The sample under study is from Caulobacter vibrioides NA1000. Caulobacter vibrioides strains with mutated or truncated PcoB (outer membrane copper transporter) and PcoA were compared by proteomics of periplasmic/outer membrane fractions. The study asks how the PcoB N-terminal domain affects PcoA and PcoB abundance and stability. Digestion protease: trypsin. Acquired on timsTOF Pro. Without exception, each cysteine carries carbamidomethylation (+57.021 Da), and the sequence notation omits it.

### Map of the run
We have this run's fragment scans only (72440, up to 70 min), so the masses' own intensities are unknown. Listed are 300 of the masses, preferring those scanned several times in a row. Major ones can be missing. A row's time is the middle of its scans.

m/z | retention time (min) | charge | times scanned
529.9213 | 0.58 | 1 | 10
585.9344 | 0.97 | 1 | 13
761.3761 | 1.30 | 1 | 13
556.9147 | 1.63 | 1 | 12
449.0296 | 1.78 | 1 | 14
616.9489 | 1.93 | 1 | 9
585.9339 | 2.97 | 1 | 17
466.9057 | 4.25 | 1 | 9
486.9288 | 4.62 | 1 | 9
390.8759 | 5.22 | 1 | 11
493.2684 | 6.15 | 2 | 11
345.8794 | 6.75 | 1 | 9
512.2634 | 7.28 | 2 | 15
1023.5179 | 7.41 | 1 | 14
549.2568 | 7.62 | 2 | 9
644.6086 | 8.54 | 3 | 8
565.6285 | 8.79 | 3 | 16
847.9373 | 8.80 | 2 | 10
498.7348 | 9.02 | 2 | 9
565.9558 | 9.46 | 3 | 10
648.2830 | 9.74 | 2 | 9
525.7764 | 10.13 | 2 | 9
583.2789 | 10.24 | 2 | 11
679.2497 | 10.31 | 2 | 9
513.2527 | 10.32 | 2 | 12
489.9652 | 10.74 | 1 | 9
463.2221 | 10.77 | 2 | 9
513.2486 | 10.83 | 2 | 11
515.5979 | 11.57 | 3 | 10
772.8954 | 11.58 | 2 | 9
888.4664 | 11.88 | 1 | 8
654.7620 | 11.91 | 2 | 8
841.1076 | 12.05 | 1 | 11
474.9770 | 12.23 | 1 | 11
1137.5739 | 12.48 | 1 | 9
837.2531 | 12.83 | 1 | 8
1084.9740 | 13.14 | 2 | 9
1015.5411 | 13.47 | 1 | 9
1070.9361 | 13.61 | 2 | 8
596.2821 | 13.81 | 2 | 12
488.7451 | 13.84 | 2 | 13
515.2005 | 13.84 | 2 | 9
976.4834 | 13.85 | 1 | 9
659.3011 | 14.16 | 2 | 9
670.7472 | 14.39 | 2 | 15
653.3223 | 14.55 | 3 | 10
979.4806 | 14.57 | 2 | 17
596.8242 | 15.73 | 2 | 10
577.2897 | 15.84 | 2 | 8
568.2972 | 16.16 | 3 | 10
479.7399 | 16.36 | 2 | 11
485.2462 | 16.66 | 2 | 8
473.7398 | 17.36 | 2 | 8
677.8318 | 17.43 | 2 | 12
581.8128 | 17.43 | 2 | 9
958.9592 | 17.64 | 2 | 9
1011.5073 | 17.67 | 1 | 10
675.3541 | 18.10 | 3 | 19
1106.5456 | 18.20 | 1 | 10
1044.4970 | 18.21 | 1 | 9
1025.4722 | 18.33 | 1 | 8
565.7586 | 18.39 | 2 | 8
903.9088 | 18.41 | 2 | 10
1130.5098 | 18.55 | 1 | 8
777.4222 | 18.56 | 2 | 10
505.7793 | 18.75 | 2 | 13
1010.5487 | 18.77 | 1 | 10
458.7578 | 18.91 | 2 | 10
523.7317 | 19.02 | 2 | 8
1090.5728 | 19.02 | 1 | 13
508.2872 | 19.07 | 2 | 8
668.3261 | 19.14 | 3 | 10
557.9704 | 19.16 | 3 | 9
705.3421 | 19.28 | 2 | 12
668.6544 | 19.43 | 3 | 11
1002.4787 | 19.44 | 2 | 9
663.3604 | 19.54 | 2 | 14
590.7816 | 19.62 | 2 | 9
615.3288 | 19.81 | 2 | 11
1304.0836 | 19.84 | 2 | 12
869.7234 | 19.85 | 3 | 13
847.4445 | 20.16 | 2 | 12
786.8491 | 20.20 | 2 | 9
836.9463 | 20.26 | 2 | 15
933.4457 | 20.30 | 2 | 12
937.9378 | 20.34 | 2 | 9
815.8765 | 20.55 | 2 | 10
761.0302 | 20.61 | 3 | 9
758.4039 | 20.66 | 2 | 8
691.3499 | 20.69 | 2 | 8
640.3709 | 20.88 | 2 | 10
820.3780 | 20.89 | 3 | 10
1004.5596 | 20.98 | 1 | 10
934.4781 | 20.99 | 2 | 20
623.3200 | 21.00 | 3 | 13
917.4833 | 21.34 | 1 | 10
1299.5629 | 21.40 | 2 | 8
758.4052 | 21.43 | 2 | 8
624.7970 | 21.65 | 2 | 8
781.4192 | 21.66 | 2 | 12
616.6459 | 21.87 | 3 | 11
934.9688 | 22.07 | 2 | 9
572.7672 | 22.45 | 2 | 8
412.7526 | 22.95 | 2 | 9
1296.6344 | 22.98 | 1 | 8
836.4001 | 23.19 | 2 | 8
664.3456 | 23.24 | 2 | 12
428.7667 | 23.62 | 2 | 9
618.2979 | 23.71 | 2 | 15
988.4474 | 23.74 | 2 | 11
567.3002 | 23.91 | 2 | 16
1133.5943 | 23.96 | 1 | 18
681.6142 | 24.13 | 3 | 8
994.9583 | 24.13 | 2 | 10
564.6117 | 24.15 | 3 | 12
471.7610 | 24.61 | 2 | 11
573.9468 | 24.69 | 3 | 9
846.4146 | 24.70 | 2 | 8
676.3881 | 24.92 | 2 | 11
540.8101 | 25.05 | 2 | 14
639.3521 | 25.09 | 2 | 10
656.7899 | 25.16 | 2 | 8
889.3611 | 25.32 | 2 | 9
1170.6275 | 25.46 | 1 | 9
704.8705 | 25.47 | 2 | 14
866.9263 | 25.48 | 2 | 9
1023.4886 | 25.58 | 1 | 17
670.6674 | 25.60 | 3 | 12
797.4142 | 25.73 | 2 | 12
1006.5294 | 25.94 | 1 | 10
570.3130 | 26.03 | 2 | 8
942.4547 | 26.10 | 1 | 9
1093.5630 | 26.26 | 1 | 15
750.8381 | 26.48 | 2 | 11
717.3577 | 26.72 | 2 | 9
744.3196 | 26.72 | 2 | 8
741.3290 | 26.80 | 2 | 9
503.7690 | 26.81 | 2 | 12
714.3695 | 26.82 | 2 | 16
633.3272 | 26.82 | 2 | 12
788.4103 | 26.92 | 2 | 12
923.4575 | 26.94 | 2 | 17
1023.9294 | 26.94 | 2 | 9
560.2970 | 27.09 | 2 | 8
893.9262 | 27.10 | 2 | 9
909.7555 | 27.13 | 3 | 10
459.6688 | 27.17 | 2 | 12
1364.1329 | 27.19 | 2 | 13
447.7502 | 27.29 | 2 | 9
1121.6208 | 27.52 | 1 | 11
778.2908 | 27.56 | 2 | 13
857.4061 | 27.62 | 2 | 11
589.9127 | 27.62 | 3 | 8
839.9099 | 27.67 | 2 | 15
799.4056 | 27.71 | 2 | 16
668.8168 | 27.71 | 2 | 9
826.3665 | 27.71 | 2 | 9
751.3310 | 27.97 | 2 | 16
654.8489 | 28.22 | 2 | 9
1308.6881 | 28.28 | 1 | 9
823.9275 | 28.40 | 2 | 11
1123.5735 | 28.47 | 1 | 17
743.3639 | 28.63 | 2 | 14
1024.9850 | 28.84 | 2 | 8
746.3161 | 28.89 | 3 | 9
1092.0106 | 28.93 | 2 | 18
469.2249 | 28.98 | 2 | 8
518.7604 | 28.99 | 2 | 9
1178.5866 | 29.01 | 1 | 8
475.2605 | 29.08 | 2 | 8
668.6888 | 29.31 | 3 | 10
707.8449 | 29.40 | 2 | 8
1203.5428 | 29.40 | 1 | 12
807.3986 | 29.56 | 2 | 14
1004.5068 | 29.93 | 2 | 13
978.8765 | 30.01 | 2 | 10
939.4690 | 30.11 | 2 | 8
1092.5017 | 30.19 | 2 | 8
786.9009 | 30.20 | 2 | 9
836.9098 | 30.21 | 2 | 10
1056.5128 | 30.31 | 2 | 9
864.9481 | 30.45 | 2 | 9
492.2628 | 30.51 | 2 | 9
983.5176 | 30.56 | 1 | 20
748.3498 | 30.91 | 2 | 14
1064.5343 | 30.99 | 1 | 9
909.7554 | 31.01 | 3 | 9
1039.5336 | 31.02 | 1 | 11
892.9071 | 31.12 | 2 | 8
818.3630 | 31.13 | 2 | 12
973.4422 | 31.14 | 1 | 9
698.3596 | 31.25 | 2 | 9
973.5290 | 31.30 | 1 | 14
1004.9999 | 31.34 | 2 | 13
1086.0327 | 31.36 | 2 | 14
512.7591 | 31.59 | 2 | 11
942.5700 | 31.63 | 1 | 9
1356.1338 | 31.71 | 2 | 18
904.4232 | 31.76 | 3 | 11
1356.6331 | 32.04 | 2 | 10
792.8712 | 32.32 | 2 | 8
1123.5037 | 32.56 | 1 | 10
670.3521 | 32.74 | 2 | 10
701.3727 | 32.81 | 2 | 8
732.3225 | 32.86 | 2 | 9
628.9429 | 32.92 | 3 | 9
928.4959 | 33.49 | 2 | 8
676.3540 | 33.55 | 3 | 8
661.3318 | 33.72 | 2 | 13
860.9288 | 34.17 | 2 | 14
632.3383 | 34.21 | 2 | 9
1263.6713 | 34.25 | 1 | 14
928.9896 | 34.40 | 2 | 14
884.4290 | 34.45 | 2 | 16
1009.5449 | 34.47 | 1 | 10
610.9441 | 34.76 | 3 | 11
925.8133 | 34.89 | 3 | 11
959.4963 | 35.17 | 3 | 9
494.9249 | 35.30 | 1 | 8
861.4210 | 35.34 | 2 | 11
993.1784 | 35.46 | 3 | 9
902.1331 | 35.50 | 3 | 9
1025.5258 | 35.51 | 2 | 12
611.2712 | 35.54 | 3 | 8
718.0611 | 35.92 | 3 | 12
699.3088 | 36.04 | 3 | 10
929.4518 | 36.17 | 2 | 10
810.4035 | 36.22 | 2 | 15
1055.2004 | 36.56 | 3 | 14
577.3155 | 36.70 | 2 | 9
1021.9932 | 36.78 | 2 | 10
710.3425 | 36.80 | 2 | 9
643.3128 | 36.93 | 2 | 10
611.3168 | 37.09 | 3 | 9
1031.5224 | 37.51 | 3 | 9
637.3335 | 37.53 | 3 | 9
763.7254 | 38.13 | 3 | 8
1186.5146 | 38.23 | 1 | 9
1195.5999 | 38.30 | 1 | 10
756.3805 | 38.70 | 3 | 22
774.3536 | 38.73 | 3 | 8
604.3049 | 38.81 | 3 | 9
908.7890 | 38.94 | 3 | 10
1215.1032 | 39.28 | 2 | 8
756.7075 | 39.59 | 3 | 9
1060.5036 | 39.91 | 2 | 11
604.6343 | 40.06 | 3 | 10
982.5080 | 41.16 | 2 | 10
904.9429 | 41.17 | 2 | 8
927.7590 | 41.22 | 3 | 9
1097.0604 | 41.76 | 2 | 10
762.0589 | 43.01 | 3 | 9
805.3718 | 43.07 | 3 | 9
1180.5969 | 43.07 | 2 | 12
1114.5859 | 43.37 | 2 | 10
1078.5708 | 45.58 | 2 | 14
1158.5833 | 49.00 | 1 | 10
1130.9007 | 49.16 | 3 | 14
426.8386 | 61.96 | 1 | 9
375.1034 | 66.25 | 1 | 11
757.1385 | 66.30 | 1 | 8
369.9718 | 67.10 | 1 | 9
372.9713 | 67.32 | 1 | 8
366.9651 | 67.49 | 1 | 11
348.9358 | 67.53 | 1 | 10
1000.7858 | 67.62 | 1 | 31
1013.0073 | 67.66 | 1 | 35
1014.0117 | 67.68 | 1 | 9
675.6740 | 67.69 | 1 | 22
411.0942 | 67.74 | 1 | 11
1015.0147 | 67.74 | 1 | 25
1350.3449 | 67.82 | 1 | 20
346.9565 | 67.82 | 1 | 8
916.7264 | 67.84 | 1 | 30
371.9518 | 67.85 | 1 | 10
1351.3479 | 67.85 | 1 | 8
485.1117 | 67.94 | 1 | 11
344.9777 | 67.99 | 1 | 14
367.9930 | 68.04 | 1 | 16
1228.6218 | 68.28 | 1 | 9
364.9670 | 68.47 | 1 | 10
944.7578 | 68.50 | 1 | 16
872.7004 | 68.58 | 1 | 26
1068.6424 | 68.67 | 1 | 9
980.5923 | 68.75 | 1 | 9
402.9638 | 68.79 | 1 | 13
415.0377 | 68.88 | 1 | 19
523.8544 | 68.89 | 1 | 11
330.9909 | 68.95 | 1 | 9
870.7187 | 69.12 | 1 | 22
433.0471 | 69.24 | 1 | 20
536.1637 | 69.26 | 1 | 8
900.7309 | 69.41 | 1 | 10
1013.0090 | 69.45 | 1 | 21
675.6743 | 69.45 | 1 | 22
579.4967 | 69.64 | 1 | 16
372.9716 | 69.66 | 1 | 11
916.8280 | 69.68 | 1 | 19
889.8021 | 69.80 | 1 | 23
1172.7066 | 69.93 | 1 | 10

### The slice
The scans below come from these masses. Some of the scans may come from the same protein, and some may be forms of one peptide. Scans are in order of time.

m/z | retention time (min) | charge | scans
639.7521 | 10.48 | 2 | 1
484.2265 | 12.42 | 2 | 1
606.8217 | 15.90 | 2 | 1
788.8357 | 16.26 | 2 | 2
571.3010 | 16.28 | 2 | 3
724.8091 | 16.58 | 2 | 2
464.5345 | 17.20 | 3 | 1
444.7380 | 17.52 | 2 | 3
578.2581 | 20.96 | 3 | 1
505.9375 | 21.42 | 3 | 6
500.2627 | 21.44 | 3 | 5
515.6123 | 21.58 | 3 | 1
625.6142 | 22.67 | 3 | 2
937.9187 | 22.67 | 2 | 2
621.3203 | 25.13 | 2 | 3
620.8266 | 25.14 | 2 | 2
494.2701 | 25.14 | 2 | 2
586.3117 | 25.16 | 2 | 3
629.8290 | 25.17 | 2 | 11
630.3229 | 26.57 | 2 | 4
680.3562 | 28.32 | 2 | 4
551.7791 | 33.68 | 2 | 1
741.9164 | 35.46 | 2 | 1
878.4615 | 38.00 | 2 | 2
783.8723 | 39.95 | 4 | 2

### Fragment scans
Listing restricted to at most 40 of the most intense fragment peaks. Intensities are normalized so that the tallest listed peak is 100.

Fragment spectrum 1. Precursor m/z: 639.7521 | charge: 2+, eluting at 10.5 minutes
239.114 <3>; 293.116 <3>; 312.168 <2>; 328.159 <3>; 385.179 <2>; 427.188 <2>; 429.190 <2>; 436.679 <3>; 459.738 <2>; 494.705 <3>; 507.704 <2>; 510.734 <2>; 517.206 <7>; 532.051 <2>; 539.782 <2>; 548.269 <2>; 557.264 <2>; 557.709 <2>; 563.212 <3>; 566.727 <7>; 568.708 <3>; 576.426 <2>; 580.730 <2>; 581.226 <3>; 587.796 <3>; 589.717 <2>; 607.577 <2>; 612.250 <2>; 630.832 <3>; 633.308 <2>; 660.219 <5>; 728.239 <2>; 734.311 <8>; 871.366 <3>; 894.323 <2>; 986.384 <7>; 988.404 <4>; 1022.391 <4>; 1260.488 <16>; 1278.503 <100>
Interpretation: YEDHDAYGAHT
Confidence: 99%
Marked peaks: 1278.503 p; 734.311 y7; 986.384 y9; 660.219 b5; 1022.391 b9; 293.116 b2; 328.159 y3; 871.366 y8; 239.114 y2-H2O; 427.188 y8-H2O++; 385.179 y4; 894.323 b7

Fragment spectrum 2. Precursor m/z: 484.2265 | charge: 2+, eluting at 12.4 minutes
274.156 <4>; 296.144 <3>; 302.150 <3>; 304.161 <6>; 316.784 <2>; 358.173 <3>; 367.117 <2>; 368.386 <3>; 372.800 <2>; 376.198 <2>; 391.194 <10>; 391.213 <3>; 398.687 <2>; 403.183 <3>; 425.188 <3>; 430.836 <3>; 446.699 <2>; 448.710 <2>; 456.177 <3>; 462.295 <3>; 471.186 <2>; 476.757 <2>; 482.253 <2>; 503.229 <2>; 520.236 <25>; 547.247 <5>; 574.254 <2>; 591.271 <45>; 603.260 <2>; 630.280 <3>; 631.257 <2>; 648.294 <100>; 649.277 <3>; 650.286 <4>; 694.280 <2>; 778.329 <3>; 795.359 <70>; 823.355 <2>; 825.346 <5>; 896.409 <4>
Interpretation: ATFGAESER
Confidence: 99%
Marked peaks: 648.294 y6; 795.359 y7; 591.271 y5; 520.236 y4; 391.194 y3; 304.161 y2; 896.409 y8; 302.150 b3-H2O; 296.144 y5++; 630.280 y6-H2O; 778.329 y7-NH3; 448.710 y8++; 574.254 y5-NH3; 631.257 y6-NH3

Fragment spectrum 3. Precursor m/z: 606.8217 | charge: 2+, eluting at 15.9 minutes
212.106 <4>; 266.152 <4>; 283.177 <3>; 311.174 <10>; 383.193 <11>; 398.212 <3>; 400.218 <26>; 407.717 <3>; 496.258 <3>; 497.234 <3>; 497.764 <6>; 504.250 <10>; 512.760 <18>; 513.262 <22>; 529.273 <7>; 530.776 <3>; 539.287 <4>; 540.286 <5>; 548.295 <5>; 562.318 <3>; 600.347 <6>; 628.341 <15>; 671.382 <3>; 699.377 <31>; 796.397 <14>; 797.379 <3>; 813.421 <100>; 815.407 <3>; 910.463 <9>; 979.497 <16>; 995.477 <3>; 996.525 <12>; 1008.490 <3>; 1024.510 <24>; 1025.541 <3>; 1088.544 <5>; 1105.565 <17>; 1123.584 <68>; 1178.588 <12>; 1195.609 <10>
Interpretation: TRSPSVANPNVA
Confidence: 99%
Marked peaks: 813.421 b8; 1123.584 b11; 699.377 b7; 400.218 y4; 1024.510 b10; 513.262 b10++ isotope; 512.760 b10++; 1105.565 b11-H2O; 628.341 b6; 796.397 b8-NH3; 996.525 a10; 383.193 y4-NH3; 504.250 b10-NH3++; 910.463 b9; 529.273 b5; 600.347 a6; 497.234 y5-NH3; 398.212 b8-H2O++; 671.382 a7

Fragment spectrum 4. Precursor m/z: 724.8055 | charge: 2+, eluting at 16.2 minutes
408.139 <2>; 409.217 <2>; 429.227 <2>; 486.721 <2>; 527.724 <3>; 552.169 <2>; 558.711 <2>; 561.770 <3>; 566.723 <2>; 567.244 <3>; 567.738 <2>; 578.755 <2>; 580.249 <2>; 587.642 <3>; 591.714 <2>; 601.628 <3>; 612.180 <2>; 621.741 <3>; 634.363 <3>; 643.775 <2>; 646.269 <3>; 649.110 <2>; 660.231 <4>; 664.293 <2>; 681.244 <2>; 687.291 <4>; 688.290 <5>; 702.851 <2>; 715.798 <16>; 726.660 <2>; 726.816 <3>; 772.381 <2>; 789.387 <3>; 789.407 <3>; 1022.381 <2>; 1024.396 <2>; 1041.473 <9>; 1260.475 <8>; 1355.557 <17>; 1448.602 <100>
Relative to scan 1, this peptide measures about 170.11 Da heavier. Shared peaks include scan 1's b5 and b9. Shifted by that mass: scan 1's y8 to 1041.473 (y10 here).
Interpretation: YEDHDAYGAHTLG
Confidence: 99%
Marked peaks: 1448.602 p; 1355.557 b12-H2O; 715.798 p-H2O++; 1041.473 y10; 1260.475 b11; 687.291 b12++; 660.231 b5; 789.387 y8; 621.741 b11-H2O++; 1022.381 b9; 408.139 b3; 578.755 y11++; 409.217 y4-H2O

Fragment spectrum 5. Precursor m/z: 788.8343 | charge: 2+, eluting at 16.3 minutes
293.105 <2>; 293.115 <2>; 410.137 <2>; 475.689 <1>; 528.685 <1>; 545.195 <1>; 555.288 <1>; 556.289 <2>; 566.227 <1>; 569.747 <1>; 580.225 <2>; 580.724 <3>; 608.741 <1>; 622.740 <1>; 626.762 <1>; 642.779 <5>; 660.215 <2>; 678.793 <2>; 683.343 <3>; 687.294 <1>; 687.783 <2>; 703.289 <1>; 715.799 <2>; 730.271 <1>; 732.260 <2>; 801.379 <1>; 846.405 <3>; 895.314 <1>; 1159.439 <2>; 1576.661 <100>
Against scan 1, this peptide measures about 298.16 Da heavier. The peaks in common include that scan's b2 and b5. Shifted by that mass: that scan's y4 to 683.343 (y7 here).
Interpretation: YEDHDAYGAHTLGQ
Confidence: 99%
Marked peaks: 1576.661 p; 642.779 y12++; 683.343 y7; 846.405 y8; 660.215 b5; 1159.439 b10; 293.115 b2; 580.225 b10++; 715.799 b13++; 687.294 b12++; 545.195 b4; 555.288 y5

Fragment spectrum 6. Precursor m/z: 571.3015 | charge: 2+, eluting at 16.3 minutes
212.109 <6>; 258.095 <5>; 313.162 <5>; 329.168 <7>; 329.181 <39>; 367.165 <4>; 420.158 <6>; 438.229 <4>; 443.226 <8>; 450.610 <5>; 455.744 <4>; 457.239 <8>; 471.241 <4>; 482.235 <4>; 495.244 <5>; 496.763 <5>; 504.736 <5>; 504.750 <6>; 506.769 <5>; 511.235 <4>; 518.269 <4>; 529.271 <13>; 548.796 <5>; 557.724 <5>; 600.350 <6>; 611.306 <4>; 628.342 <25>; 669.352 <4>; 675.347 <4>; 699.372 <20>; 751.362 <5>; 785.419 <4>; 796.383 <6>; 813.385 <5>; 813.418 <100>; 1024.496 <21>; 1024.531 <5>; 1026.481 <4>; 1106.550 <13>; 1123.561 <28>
Relative to scan 3, this peptide measures about 71.04 Da lighter. Recurring here: scan 3's b5, b6, b7, b8 and b10. Shifted by that mass: that scan's y4 to 329.181 (y3 here).
Interpretation: TRSPSVANPNV
Confidence: 99%
Marked peaks: 813.418 b8; 329.181 y3; 628.342 b6; 699.372 b7; 529.271 b5; 443.226 y4; 796.383 b8-NH3; 1024.531 b10; 611.306 b6-NH3; 455.744 b9++

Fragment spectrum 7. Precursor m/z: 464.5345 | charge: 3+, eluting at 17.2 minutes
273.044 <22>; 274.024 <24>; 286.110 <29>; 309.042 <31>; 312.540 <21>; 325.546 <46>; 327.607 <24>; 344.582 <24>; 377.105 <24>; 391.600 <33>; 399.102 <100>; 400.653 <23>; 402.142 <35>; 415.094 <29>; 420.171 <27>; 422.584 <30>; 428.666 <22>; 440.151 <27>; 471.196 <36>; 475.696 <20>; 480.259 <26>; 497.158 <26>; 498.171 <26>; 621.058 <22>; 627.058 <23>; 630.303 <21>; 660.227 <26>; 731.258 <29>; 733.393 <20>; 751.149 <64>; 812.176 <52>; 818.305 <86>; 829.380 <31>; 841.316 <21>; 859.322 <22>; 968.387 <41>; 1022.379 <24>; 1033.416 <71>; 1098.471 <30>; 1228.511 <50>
Interpretation: YEDHDAYGAHTL
Confidence: 60%
Marked peaks: 1228.511 y11; 829.380 y8-H2O; 731.258 b6; 480.259 y5-H2O; 660.227 b5; 1022.379 b9

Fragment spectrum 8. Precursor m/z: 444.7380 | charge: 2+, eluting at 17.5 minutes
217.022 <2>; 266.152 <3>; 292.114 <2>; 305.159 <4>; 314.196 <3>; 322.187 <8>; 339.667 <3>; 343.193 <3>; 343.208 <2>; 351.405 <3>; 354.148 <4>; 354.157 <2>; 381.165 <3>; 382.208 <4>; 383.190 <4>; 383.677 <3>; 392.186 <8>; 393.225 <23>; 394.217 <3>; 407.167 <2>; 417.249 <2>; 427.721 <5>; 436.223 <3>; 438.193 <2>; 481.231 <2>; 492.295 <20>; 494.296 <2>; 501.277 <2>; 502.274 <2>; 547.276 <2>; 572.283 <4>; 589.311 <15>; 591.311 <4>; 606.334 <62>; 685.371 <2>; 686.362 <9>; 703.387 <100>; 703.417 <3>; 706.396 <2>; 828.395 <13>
Interpretation: ANPNVAFR
Confidence: 99%
Marked peaks: 703.387 y6; 606.334 y5; 393.225 y3; 492.295 y4; 589.311 y5-NH3; 686.362 y6-NH3; 322.187 y2; 305.159 y2-NH3; 382.208 PNVA internal; 436.223 p-NH3++

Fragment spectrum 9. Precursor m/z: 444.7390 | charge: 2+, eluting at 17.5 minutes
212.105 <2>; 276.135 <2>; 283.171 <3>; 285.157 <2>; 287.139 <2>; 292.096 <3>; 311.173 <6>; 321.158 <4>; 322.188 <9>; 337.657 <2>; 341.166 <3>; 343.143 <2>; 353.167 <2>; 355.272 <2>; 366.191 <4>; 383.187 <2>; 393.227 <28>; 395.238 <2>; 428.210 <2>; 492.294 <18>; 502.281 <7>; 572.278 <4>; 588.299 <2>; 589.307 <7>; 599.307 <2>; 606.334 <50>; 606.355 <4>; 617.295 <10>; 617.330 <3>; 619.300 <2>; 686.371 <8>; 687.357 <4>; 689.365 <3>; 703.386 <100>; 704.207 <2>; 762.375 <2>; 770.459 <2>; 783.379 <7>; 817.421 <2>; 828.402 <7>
Same precursor as scan 8 and at about the same time. Shared peaks include scan 8's y2, y3, y4, y5 and y6.
Interpretation: ANPNVAFR
Confidence: 99%
Marked peaks: 703.386 y6; 606.334 y5; 393.227 y3; 492.294 y4; 322.188 y2; 686.371 y6-NH3; 589.307 y5-NH3; 311.173 PNV internal; 817.421 y7; 285.157 NVA internal; 212.105 NP internal

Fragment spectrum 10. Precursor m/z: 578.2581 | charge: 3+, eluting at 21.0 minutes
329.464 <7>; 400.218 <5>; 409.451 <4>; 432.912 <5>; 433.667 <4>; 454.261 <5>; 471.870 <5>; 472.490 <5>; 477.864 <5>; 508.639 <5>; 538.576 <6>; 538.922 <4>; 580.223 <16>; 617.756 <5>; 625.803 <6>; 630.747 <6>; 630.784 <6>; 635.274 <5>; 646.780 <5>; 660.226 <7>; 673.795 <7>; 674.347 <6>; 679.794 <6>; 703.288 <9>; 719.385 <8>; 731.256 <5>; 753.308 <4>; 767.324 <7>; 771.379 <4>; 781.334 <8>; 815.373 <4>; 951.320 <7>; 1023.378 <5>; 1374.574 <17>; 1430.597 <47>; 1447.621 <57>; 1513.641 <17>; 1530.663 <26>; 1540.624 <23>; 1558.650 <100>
Interpretation: YEDHDAYGAHTLGQVG
Confidence: 50%
Marked peaks: 1558.650 b14; 1430.597 b13; 1530.663 a14; 1540.624 b14-H2O; 580.223 b10++; 660.226 b5; 630.747 b11++; 731.256 b6; 400.218 TLGQ internal

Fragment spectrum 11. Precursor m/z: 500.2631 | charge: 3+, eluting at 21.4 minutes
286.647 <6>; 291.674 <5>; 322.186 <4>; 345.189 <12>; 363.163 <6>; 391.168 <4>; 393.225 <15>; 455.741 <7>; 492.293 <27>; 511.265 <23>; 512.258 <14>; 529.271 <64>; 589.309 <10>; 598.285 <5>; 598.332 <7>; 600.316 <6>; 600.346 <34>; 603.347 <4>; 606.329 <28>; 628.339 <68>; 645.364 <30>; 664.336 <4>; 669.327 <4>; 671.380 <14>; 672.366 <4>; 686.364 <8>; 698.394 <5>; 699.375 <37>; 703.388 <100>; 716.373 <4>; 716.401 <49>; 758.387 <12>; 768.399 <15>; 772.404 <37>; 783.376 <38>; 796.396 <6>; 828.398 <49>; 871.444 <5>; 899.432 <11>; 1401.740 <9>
Against scan 3, this peptide measures about 286.14 Da heavier. The peaks in common include scan 3's b5, b6 and b7.
Interpretation: TRSPSVAN[Ammonia-loss]PNVAFR
Confidence: 70%
Marked peaks: 703.388 y6; 628.339 b6; 529.271 b5; 783.376 y7-NH3; 699.375 b7; 600.346 a6; 606.329 y5; 492.293 y4; 511.265 b5-H2O; 768.399 a8; 393.225 y3; 671.380 a7; 345.189 b3; 589.309 b12++; 686.364 y6-NH3; 796.396 b8; 871.444 y8; 322.186 y2

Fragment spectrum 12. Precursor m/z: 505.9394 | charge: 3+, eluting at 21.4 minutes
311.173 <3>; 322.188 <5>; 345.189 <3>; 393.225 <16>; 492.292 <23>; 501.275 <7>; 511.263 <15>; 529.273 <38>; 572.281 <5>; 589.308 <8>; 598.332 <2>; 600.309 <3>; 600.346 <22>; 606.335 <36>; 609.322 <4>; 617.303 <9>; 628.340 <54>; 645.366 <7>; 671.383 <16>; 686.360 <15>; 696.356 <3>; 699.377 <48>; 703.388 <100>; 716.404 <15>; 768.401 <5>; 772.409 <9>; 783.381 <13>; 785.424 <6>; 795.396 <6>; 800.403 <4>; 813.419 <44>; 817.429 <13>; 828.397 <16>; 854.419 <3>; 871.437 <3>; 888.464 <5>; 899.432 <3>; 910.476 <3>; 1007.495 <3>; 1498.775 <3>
Relative to scan 3, the neutral mass is about 303.17 Da heavier. The peaks in common include scan 3's b5, b6, b7, b8 and b9. Moved by the same mass: that scan's y4 to 703.388 (y6 here).
Interpretation: TRSPSVANPNVAFR
Confidence: 99%
Marked peaks: 703.388 y6; 628.340 b6; 699.377 b7; 813.419 b8; 529.273 b5; 606.335 y5; 492.292 y4; 600.346 a6; 393.225 y3; 671.383 a7; 686.360 y6-NH3; 511.263 b5-H2O; 817.429 y7; 589.308 y5-NH3; 501.275 a5; 785.424 a8; 888.464 y8; 322.188 y2; 800.403 y7-NH3; 345.189 b3; 910.476 b9; 1007.495 b10-NH3; 871.437 y8-NH3; 311.173 PNV internal

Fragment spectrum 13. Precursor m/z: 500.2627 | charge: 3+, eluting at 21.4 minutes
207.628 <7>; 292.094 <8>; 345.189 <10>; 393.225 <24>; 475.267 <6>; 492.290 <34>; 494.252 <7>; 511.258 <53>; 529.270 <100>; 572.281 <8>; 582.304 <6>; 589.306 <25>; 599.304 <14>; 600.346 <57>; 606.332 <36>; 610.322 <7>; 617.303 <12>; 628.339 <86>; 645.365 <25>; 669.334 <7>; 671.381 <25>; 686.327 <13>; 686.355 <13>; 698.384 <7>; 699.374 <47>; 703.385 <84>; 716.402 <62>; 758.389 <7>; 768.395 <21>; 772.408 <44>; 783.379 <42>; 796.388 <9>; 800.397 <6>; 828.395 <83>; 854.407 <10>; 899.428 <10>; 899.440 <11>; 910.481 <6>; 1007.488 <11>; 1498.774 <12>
Against scan 12, this peptide measures about 17.03 Da lighter. The peaks in common include scan 12's b3, b5, b6, b7, y3, y4, y5 and y6. Moved by the same mass: that scan's b8 to 796.388, y7 to 800.397.
Interpretation: TRSPSVAN[Ammonia-loss]PNVAFR
Confidence: 65%
Next best: TRSPSVANPN[Ammonia-loss]VAFR (prob. 10%)
Same sequence; the site is what is uncertain.
Marked peaks (best match): 529.270 b5; 628.339 b6; 703.385 y6; 600.346 a6; 511.258 b5-H2O; 699.374 b7; 783.379 y7-NH3; 606.332 y5; 492.290 y4; 671.381 a7; 589.306 b12++; 393.225 y3; 768.395 a8; 686.355 y6-NH3; 1498.774 p; 1007.488 b10; 345.189 b3; 854.407 y8-NH3; 796.388 b8; 610.322 b6-H2O; 494.252 p-H2O+++; 800.397 y7; 475.267 y4-NH3

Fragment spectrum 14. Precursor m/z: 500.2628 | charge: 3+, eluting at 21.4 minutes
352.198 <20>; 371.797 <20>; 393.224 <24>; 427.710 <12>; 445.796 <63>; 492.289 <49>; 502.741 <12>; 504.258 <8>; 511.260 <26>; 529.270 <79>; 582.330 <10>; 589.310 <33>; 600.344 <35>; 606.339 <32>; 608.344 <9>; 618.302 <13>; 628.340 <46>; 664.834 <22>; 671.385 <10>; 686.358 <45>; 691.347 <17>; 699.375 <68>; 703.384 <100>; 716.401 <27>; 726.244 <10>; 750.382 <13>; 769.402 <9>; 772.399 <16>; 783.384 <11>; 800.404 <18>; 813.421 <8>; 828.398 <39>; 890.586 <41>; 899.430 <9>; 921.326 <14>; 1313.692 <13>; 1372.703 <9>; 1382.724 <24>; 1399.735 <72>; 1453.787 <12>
Relative to scan 12, the neutral mass is about 17.03 Da lighter. Shared peaks include scan 12's b5, b6, b7, y3, y4, y5 and y6. Moved by the same mass: scan 12's y7 to 800.404.
Interpretation: TRSPSVAN[Ammonia-loss]PNVAFR
Confidence: 60%
Next best: TRSPSVANPN[Ammonia-loss]VAFR (prob. 15%)
Same sequence; the site is what is uncertain.
Marked peaks (best match): 703.384 y6; 529.270 b5; 699.375 b7; 492.289 y4; 628.340 b6; 686.358 y6-NH3; 600.344 a6; 589.310 b12++; 606.339 y5; 511.260 b5-H2O; 393.224 y3; 352.198 y6++; 800.404 y7; 427.710 y8-NH3++; 783.384 y7-NH3; 671.385 a7; 504.258 b10++

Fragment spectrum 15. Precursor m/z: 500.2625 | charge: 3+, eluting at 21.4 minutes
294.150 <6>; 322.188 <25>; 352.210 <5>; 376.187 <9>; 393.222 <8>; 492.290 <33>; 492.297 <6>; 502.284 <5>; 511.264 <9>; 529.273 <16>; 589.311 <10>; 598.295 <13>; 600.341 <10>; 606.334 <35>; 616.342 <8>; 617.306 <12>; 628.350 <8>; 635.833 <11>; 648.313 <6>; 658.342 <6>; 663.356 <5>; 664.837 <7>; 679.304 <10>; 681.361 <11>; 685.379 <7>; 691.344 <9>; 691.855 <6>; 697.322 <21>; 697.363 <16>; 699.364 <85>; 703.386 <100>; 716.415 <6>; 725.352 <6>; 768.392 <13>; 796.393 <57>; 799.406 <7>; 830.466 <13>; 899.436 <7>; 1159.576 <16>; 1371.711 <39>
Interpretation: unidentified

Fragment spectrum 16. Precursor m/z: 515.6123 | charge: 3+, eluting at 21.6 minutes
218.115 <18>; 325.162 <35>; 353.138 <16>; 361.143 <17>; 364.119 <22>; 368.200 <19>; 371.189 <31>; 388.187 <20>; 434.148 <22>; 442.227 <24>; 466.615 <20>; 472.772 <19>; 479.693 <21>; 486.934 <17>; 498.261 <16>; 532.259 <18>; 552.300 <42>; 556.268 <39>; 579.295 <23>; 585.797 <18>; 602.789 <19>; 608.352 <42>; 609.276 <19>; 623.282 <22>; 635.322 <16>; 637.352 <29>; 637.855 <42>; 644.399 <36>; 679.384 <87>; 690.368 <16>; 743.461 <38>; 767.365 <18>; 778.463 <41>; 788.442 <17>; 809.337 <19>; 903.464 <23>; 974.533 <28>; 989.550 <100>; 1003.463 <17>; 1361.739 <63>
Interpretation: SPSVANPNVAFRTGK
Confidence: 98%
Marked peaks: 989.550 y9; 679.384 y6; 608.352 y5; 637.855 y12++ isotope; 552.300 y10++; 778.463 y7; 556.268 b6; 371.189 b4; 637.352 y12++; 442.227 b5; 767.365 b8

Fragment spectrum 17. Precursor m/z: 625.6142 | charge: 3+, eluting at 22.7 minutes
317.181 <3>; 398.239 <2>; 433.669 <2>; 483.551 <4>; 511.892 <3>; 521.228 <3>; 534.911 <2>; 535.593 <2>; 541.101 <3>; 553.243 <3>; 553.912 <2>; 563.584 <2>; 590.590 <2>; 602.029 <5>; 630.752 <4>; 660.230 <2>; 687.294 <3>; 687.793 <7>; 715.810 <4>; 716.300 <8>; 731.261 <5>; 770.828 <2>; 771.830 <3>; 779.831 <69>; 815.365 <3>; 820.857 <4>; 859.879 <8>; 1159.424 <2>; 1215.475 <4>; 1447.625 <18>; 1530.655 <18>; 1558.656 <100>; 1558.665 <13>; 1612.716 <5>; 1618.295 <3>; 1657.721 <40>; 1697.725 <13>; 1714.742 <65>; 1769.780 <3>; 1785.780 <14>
Interpretation: YEDHDAYGAHTLGQVGAA
Confidence: 99%
Marked peaks: 1558.656 b14; 779.831 b14++; 1714.742 b16; 1657.721 b15; 1530.655 a14; 1785.780 b17; 1697.725 b16-NH3; 731.261 b6; 630.752 b11++; 820.857 b15-NH3++; 687.294 b12++; 317.181 y4; 398.239 LGQV internal; 660.230 b5; 770.828 b14-H2O++

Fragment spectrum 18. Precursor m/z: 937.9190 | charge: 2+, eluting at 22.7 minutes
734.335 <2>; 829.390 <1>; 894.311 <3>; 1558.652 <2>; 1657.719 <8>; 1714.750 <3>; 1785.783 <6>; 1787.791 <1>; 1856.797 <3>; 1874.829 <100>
Same neutral mass as scan 17, at another charge and at about the same time. Recurring here: scan 17's b14, b15, b16 and b17.
Interpretation: YEDHDAYGAHTLGQVGAA
Confidence: 90%
Marked peaks: 1874.829 p; 1657.719 b15; 1785.783 b17; 1714.750 b16; 1558.652 b14

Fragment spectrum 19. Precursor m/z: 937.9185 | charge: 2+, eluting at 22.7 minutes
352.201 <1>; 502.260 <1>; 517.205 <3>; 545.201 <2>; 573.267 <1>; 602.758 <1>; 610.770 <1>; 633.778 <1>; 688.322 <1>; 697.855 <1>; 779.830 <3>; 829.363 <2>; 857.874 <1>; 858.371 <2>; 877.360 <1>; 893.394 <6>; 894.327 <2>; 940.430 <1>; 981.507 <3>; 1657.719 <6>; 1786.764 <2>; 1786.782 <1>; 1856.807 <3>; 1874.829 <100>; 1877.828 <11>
Interpretation: YEDHDAYGAHTLGQVGAA
Confidence: 90%
Marked peaks: 1874.829 p; 893.394 b17++; 1657.719 b15; 981.507 y11; 517.205 a4; 779.830 b14++; 829.363 b15++; 858.371 b16++ isotope; 545.201 b4; 894.327 b7; 857.874 b16++; 502.260 y6

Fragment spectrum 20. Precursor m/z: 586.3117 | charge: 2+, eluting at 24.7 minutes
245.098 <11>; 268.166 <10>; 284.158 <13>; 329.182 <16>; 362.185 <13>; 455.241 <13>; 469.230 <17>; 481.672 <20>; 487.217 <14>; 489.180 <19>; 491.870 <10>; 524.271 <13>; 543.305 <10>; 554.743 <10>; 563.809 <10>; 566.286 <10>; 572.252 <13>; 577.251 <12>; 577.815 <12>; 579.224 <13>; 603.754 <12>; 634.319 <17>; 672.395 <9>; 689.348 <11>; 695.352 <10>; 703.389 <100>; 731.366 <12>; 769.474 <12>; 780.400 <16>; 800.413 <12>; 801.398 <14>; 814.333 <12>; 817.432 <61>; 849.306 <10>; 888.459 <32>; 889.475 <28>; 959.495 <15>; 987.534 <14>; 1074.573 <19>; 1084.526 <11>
Against scan 12, the neutral mass is about 344.19 Da lighter. Recurring here: scan 12's y6, y7 and y8. Moved by the same mass: scan 12's b6 to 284.158 (b3 here), b9 to 566.286 (b6 here).
Interpretation: PSVANPNVAFR
Confidence: 99%
Marked peaks: 703.389 y6; 817.432 y7; 888.459 y8; 1074.573 y10; 987.534 y9; 284.158 b3; 800.413 y7-NH3; 566.286 b6

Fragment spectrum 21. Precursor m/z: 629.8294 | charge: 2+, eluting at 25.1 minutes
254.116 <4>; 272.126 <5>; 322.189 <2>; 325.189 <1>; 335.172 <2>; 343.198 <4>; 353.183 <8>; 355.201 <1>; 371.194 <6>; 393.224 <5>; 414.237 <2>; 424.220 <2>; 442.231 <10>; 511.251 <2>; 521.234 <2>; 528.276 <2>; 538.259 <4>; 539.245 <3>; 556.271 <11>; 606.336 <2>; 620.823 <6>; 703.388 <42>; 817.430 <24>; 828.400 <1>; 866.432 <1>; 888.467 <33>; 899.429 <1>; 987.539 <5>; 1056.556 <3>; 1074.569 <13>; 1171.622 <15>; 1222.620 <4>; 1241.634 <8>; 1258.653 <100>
Relative to scan 20, this peptide measures about 87.04 Da heavier. Recurring here: scan 20's y6, y7, y8, y9 and y10. Moved by the same mass: scan 20's b3 to 371.194 (b4 here).
Interpretation: SPSVANPNVAFR
Confidence: 99%
Marked peaks: 1258.653 p; 703.388 y6; 888.467 y8; 817.430 y7; 1171.622 y11; 1074.569 y10; 556.271 b6; 442.231 b5; 353.183 b4-H2O; 371.194 b4; 620.823 p-H2O++; 393.224 y3; 987.539 y9; 272.126 b3; 343.198 a4; 538.259 b6-H2O; 254.116 b3-H2O; 539.245 b6-NH3; 1056.556 y10-H2O; 414.237 a5; 424.220 b5-H2O; 322.189 y2; 606.336 y5; 528.276 a6; 866.432 b9

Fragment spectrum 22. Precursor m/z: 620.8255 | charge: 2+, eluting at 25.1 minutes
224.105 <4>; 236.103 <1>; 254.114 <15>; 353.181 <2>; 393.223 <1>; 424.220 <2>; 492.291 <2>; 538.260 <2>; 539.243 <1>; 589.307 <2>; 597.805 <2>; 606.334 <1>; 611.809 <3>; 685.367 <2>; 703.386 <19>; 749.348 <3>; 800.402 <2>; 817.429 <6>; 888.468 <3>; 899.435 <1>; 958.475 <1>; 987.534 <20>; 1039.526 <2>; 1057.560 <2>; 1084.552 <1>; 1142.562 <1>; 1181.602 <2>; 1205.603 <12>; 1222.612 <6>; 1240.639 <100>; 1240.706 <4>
Against scan 21, the neutral mass is about 18.01 Da lighter. Recurring here: that scan's y3, y5, y6, y7, y8 and y9. Shifted by that mass: scan 21's b3 to 254.114, b4 to 353.181, b5 to 424.220, b6 to 538.260.
Interpretation: SPS[Dehydrated]VANPNVAFR
Confidence: 70%
Next best: S[Dehydrated]PSVANPNVAFR (prob. 20%)
Same sequence; the site is what is uncertain.
Marked peaks (best match): 1240.639 p; 987.534 y9; 703.386 y6; 254.114 b3; 817.429 y7; 888.468 y8; 492.291 y4; 353.181 b4; 538.260 b6; 424.220 b5; 589.307 y5-NH3; 800.402 y7-NH3; 1039.526 y10-NH3; 393.223 y3; 236.103 b3-H2O; 606.334 y5

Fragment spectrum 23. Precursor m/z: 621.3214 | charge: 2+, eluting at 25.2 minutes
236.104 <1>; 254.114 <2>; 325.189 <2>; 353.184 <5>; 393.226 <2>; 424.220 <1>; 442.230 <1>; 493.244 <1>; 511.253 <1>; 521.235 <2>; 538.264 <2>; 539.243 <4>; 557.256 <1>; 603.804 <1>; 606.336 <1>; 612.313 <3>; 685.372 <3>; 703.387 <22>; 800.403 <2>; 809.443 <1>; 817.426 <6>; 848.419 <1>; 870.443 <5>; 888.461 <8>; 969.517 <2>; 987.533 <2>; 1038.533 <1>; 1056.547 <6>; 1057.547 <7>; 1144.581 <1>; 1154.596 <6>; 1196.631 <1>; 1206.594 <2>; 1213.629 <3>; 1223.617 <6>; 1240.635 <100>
Interpretation: unknown

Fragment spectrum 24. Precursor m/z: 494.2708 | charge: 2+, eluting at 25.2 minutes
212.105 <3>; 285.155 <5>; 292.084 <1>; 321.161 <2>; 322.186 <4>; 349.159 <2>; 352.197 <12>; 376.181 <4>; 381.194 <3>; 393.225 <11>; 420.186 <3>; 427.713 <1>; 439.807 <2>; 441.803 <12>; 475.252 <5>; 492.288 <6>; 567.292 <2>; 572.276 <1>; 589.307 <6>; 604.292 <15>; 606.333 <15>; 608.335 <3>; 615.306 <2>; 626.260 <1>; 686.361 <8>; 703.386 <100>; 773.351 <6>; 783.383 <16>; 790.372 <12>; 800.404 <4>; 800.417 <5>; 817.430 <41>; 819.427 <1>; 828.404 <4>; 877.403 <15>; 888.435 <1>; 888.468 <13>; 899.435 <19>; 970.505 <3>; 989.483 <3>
Relative to scan 9, the neutral mass is about 99.06 Da heavier. Recurring here: scan 9's y2, y3, y4, y5, y6 and y7.
Interpretation: VANPNVAFR
Confidence: 99%
Marked peaks: 703.386 y6; 817.430 y7; 606.333 y5; 888.468 y8; 352.197 y6++; 393.225 y3; 686.361 y6-NH3; 492.288 y4; 589.307 y5-NH3; 285.155 b3; 322.186 y2; 800.404 y7-NH3

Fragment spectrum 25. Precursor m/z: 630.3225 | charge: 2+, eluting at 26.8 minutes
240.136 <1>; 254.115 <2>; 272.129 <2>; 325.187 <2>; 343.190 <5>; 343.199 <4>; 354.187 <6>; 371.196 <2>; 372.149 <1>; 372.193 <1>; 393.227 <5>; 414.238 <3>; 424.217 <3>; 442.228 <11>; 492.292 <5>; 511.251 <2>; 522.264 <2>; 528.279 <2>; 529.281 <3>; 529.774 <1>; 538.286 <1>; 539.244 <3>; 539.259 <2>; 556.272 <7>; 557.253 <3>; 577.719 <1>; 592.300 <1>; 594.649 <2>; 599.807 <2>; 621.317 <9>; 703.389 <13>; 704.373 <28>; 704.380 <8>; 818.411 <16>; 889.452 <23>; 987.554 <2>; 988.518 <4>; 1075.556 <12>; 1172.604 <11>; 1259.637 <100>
Against scan 21, the neutral mass is about 0.99 Da heavier. Shared peaks include that scan's b3, b4, b5, b6 and y3. Moved by the same mass: scan 21's y6 to 704.373, y7 to 818.411, y8 to 889.452, y9 to 988.518, y10 to 1075.556.
Interpretation: SPSVANPN[Deamidated]VAFR
Confidence: 75%
Next best: SPSVAN[Deamidated]PNVAFR (prob. 25%)
Same sequence; the site is what is uncertain.
Marked peaks (best match): 1259.637 p; 704.373 y6; 889.452 y8; 818.411 y7; 1075.556 y10; 442.228 b5; 1172.604 y11; 621.317 p-H2O++; 556.272 b6; 492.292 y4; 393.227 y3; 988.518 y9; 343.199 a4; 539.244 b6-NH3; 424.217 b5-H2O; 529.281 y10-H2O++; 528.279 a6; 254.115 b3-H2O; 272.129 b3; 371.196 b4; 538.286 y10++; 529.774 y10-NH3++

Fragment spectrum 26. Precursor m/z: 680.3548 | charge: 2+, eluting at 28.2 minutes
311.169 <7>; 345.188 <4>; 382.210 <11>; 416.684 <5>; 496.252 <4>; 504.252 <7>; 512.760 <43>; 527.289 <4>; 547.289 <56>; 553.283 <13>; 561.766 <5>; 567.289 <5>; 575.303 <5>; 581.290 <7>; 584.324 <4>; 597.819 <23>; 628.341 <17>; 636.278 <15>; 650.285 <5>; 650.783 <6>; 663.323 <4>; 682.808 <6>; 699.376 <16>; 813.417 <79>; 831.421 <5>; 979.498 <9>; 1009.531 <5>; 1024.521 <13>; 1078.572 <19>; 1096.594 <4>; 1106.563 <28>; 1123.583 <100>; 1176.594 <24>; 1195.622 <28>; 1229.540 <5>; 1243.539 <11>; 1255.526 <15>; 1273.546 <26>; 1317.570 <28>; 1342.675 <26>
Against scan 3, this peptide measures about 147.07 Da heavier. Recurring here: that scan's b6, b7, b8, b10, b10++ and b11. Shifted by that mass: scan 3's y4 to 547.289 (y5 here).
Interpretation: TRSPSVANPNVAF
Confidence: 99%
Marked peaks: 1123.583 b11; 813.417 b8; 547.289 y5; 512.760 b10++; 1106.563 b11-NH3; 1176.594 b12-H2O; 597.819 b12++; 628.341 b6; 699.376 b7; 553.283 b11-H2O++; 1024.521 b10; 382.210 VANP internal; 311.169 PNV internal; 504.252 b10-NH3++; 831.421 y8; 345.188 b3

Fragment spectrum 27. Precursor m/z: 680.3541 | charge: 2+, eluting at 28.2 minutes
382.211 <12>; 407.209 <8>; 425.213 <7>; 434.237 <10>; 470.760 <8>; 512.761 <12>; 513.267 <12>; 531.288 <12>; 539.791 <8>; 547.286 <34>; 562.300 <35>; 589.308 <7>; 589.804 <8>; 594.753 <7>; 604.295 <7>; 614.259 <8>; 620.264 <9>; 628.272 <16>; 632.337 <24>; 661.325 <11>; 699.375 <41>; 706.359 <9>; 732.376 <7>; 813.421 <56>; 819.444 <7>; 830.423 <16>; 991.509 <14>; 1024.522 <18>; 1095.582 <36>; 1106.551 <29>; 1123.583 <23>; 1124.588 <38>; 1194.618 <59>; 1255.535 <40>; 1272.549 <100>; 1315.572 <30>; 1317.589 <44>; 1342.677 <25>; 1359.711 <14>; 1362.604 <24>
The same precursor as scan 26 and at about the same time. Shared peaks include that scan's b7, b8, b10, b10++, b11 and y5.
Interpretation: TRSPSVANPNVAF
Confidence: 99%
Marked peaks: 1194.618 b12; 813.421 b8; 699.375 b7; 1095.582 a11; 562.300 b11++; 547.286 y5; 1106.551 b11-NH3; 1123.583 b11; 1024.522 b10; 513.267 b10++ isotope; 382.211 VANP internal; 512.761 b10++; 661.325 y6; 407.209 b8++; 732.376 y7; 425.213 b4-NH3; 589.308 b12-NH3++

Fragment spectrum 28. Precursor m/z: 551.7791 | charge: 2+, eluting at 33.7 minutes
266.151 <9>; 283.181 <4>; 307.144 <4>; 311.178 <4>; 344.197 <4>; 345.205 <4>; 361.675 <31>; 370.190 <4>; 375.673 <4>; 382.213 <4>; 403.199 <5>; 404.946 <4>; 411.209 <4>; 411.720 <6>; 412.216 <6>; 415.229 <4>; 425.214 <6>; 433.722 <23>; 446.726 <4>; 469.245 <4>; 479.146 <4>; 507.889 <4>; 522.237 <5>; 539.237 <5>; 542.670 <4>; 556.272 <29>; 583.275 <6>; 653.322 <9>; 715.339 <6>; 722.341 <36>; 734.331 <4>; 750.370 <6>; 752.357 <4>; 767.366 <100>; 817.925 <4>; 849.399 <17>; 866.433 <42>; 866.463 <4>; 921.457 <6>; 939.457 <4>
Interpretation: SPSVANPNVAF
Confidence: 50%
Marked peaks: 767.366 b8; 866.433 b9; 556.272 b6; 849.399 b9-NH3; 653.322 b7; 425.214 NPNV internal; 715.339 y7-NH3; 539.237 b6-NH3

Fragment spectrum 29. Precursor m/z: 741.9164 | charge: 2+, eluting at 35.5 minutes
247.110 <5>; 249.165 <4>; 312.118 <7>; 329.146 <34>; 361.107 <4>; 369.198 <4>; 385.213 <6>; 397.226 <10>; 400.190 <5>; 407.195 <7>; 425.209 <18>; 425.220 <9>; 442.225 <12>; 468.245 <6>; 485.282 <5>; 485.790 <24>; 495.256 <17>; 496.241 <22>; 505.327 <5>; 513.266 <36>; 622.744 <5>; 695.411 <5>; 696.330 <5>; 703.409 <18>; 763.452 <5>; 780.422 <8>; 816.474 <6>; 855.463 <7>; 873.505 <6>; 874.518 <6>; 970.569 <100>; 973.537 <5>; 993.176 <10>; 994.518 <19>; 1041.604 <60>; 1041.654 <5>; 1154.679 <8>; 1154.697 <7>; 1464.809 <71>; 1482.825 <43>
Interpretation: QAEIAPGLTVTGGLR
Confidence: 90%
Marked peaks: 970.569 y10; 1041.604 y11; 1482.825 p; 513.266 b5; 329.146 b3; 485.790 y10++; 496.241 b5-NH3; 425.209 b4-NH3; 703.409 y7; 495.256 b5-H2O; 442.225 b4; 780.422 b8; 1154.697 y12; 312.118 b3-NH3; 873.505 y9; 385.213 y4-NH3; 485.282 y5-H2O

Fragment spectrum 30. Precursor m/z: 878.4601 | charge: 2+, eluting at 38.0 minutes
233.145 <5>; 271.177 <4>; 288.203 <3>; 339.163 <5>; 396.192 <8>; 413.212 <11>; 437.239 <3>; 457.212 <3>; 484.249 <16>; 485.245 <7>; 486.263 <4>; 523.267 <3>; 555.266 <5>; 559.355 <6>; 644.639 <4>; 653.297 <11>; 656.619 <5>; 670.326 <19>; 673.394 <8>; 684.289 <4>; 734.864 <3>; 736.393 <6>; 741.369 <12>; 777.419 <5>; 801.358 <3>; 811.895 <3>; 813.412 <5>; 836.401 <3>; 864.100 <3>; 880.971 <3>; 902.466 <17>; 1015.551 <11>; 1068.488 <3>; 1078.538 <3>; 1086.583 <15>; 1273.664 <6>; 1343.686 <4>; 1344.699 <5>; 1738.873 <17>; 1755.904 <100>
Interpretation: GQVGAAWALNDNATVLR
Confidence: 99%
Marked peaks: 1755.904 p; 670.326 b7; 902.466 y8; 484.249 b6; 1086.583 y10; 741.369 b8; 653.297 b7-NH3; 413.212 b5; 1015.551 y9; 396.192 b5-NH3; 673.394 y6; 485.245 WALN internal; 736.393 y14++; 559.355 y5; 1344.699 y12 isotope; 271.177 y2-NH3; 1343.686 y12; 288.203 y2

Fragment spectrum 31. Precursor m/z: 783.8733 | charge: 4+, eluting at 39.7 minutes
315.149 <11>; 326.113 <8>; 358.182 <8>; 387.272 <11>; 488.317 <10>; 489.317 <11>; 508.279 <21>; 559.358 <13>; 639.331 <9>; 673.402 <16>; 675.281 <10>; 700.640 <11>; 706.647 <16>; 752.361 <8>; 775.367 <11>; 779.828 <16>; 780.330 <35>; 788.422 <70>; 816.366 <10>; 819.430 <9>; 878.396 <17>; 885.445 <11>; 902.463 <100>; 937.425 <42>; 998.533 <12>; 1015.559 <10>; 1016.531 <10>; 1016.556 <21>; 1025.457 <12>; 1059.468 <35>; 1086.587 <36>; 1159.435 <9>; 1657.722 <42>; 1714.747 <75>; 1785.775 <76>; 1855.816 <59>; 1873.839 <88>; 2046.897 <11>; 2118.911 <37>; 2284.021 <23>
Interpretation: YEDHDAYGAHTLGQVGAAW[Trp->Kynurenin]ALNDNATVLR
Confidence: 40%
Marked peaks: 902.463 y8; 1785.775 b17; 1714.747 b16; 788.422 y7; 1657.722 b15; 1086.587 y10; 1059.468 b20++; 508.279 y9++; 779.828 b14++; 673.402 y6; 706.647 b20+++; 559.358 y5; 998.533 y9-NH3; 387.272 y3; 2046.897 b19; 885.445 y8-NH3; 1015.559 y9; 488.317 y4; 1159.435 b10

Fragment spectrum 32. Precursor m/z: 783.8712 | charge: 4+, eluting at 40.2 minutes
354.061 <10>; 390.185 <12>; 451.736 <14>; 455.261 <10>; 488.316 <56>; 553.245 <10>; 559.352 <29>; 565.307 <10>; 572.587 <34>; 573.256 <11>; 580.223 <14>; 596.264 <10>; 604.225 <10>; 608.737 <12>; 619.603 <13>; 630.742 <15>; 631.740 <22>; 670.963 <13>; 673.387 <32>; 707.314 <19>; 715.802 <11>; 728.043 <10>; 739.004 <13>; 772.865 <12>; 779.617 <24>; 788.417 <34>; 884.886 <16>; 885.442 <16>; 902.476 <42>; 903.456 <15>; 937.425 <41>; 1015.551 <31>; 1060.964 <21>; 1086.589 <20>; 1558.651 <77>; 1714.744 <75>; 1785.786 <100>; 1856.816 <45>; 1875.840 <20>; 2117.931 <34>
Relative to scan 18, the neutral mass is about 1257.63 Da heavier. The peaks in common include scan 18's b14, b16 and b17.
Interpretation: YEDHDAYGAHTLGQVGAAW[Trp->Kynurenin]ALNDNATVLR
Confidence: 85%
Marked peaks: 1785.786 b17; 1558.651 b14; 1714.744 b16; 488.316 y4; 1856.816 b18; 902.476 y8; 788.417 y7; 2117.931 b20; 673.387 y6; 1015.551 y9; 559.352 y5; 779.617 p-NH3++++; 1086.589 y10; 884.886 b17-NH3++; 885.442 y8-NH3; 630.742 b11++; 451.736 y8++; 580.223 b10++; 619.603 b18+++; 715.802 b13++; 728.043 y21+++; 553.245 b15+++

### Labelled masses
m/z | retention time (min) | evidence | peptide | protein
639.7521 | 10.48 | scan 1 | YEDHDAYGAHT | Vitamin B12 receptor (A0A0H3C7I0)
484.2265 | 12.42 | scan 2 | ATFGAESER | Vitamin B12 receptor (A0A0H3C7I0)
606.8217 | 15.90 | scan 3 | TRSPSVANPNVA | Vitamin B12 receptor (A0A0H3C7I0)
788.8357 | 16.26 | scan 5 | YEDHDAYGAHTLGQ | Vitamin B12 receptor (A0A0H3C7I0)
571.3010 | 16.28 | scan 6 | TRSPSVANPNV | Vitamin B12 receptor (A0A0H3C7I0)
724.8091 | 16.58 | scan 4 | YEDHDAYGAHTLG | Vitamin B12 receptor (A0A0H3C7I0)
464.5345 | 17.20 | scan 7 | YEDHDAYGAHTL (uncertain) | Vitamin B12 receptor (A0A0H3C7I0), if the peptide is right
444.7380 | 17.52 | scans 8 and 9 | ANPNVAFR | Vitamin B12 receptor (A0A0H3C7I0)
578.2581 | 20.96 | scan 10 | YEDHDAYGAHTLGQVG (uncertain) | Vitamin B12 receptor (A0A0H3C7I0), if the peptide is right
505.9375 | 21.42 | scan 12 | TRSPSVANPNVAFR | Vitamin B12 receptor (A0A0H3C7I0)
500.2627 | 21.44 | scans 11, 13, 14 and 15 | TRSPSVAN[Ammonia-loss]PNVAFR (uncertain) | Vitamin B12 receptor (A0A0H3C7I0), if the peptide is right
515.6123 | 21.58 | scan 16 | SPSVANPNVAFRTGK | Vitamin B12 receptor (A0A0H3C7I0)
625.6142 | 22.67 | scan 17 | YEDHDAYGAHTLGQVGAA | Vitamin B12 receptor (A0A0H3C7I0)
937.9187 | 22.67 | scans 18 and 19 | YEDHDAYGAHTLGQVGAA | Vitamin B12 receptor (A0A0H3C7I0)
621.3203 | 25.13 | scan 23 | unassigned | -
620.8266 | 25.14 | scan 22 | SPS[Dehydrated]VANPNVAFR (site uncertain) | Vitamin B12 receptor (A0A0H3C7I0)
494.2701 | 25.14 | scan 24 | VANPNVAFR | Vitamin B12 receptor (A0A0H3C7I0)
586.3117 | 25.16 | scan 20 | PSVANPNVAFR | Vitamin B12 receptor (A0A0H3C7I0)
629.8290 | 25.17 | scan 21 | SPSVANPNVAFR | Vitamin B12 receptor (A0A0H3C7I0)
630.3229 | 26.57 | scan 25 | SPSVANPN[Deamidated]VAFR (site uncertain) | Vitamin B12 receptor (A0A0H3C7I0)
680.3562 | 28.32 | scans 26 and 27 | TRSPSVANPNVAF | Vitamin B12 receptor (A0A0H3C7I0)
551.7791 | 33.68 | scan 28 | SPSVANPNVAF (only a guess) | Vitamin B12 receptor (A0A0H3C7I0), if the peptide is right
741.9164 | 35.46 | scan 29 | QAEIAPGLTVTGGLR | Vitamin B12 receptor (A0A0H3C7I0)
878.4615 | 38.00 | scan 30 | GQVGAAWALNDNATVLR | Vitamin B12 receptor (A0A0H3C7I0)
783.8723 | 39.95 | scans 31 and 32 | YEDHDAYGAHTLGQVGAAW[Trp->Kynurenin]ALNDNATVLR | Vitamin B12 receptor (A0A0H3C7I0)

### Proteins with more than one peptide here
- Scans 1, 2, 3, 4, 5, 6, 8, 9, 12, 16, 17, 18, 19, 20, 21, 22, 24, 25, 26, 27, 29, 30 and 32: 17 peptides of Vitamin B12 receptor (CCNA_01826, A0A0H3C7I0). These scans cover residues 341-349, 354-370 and 381-424 of its 650 residues. Scans 7, 10, 11, 13, 14, 28 and 31 may belong here too.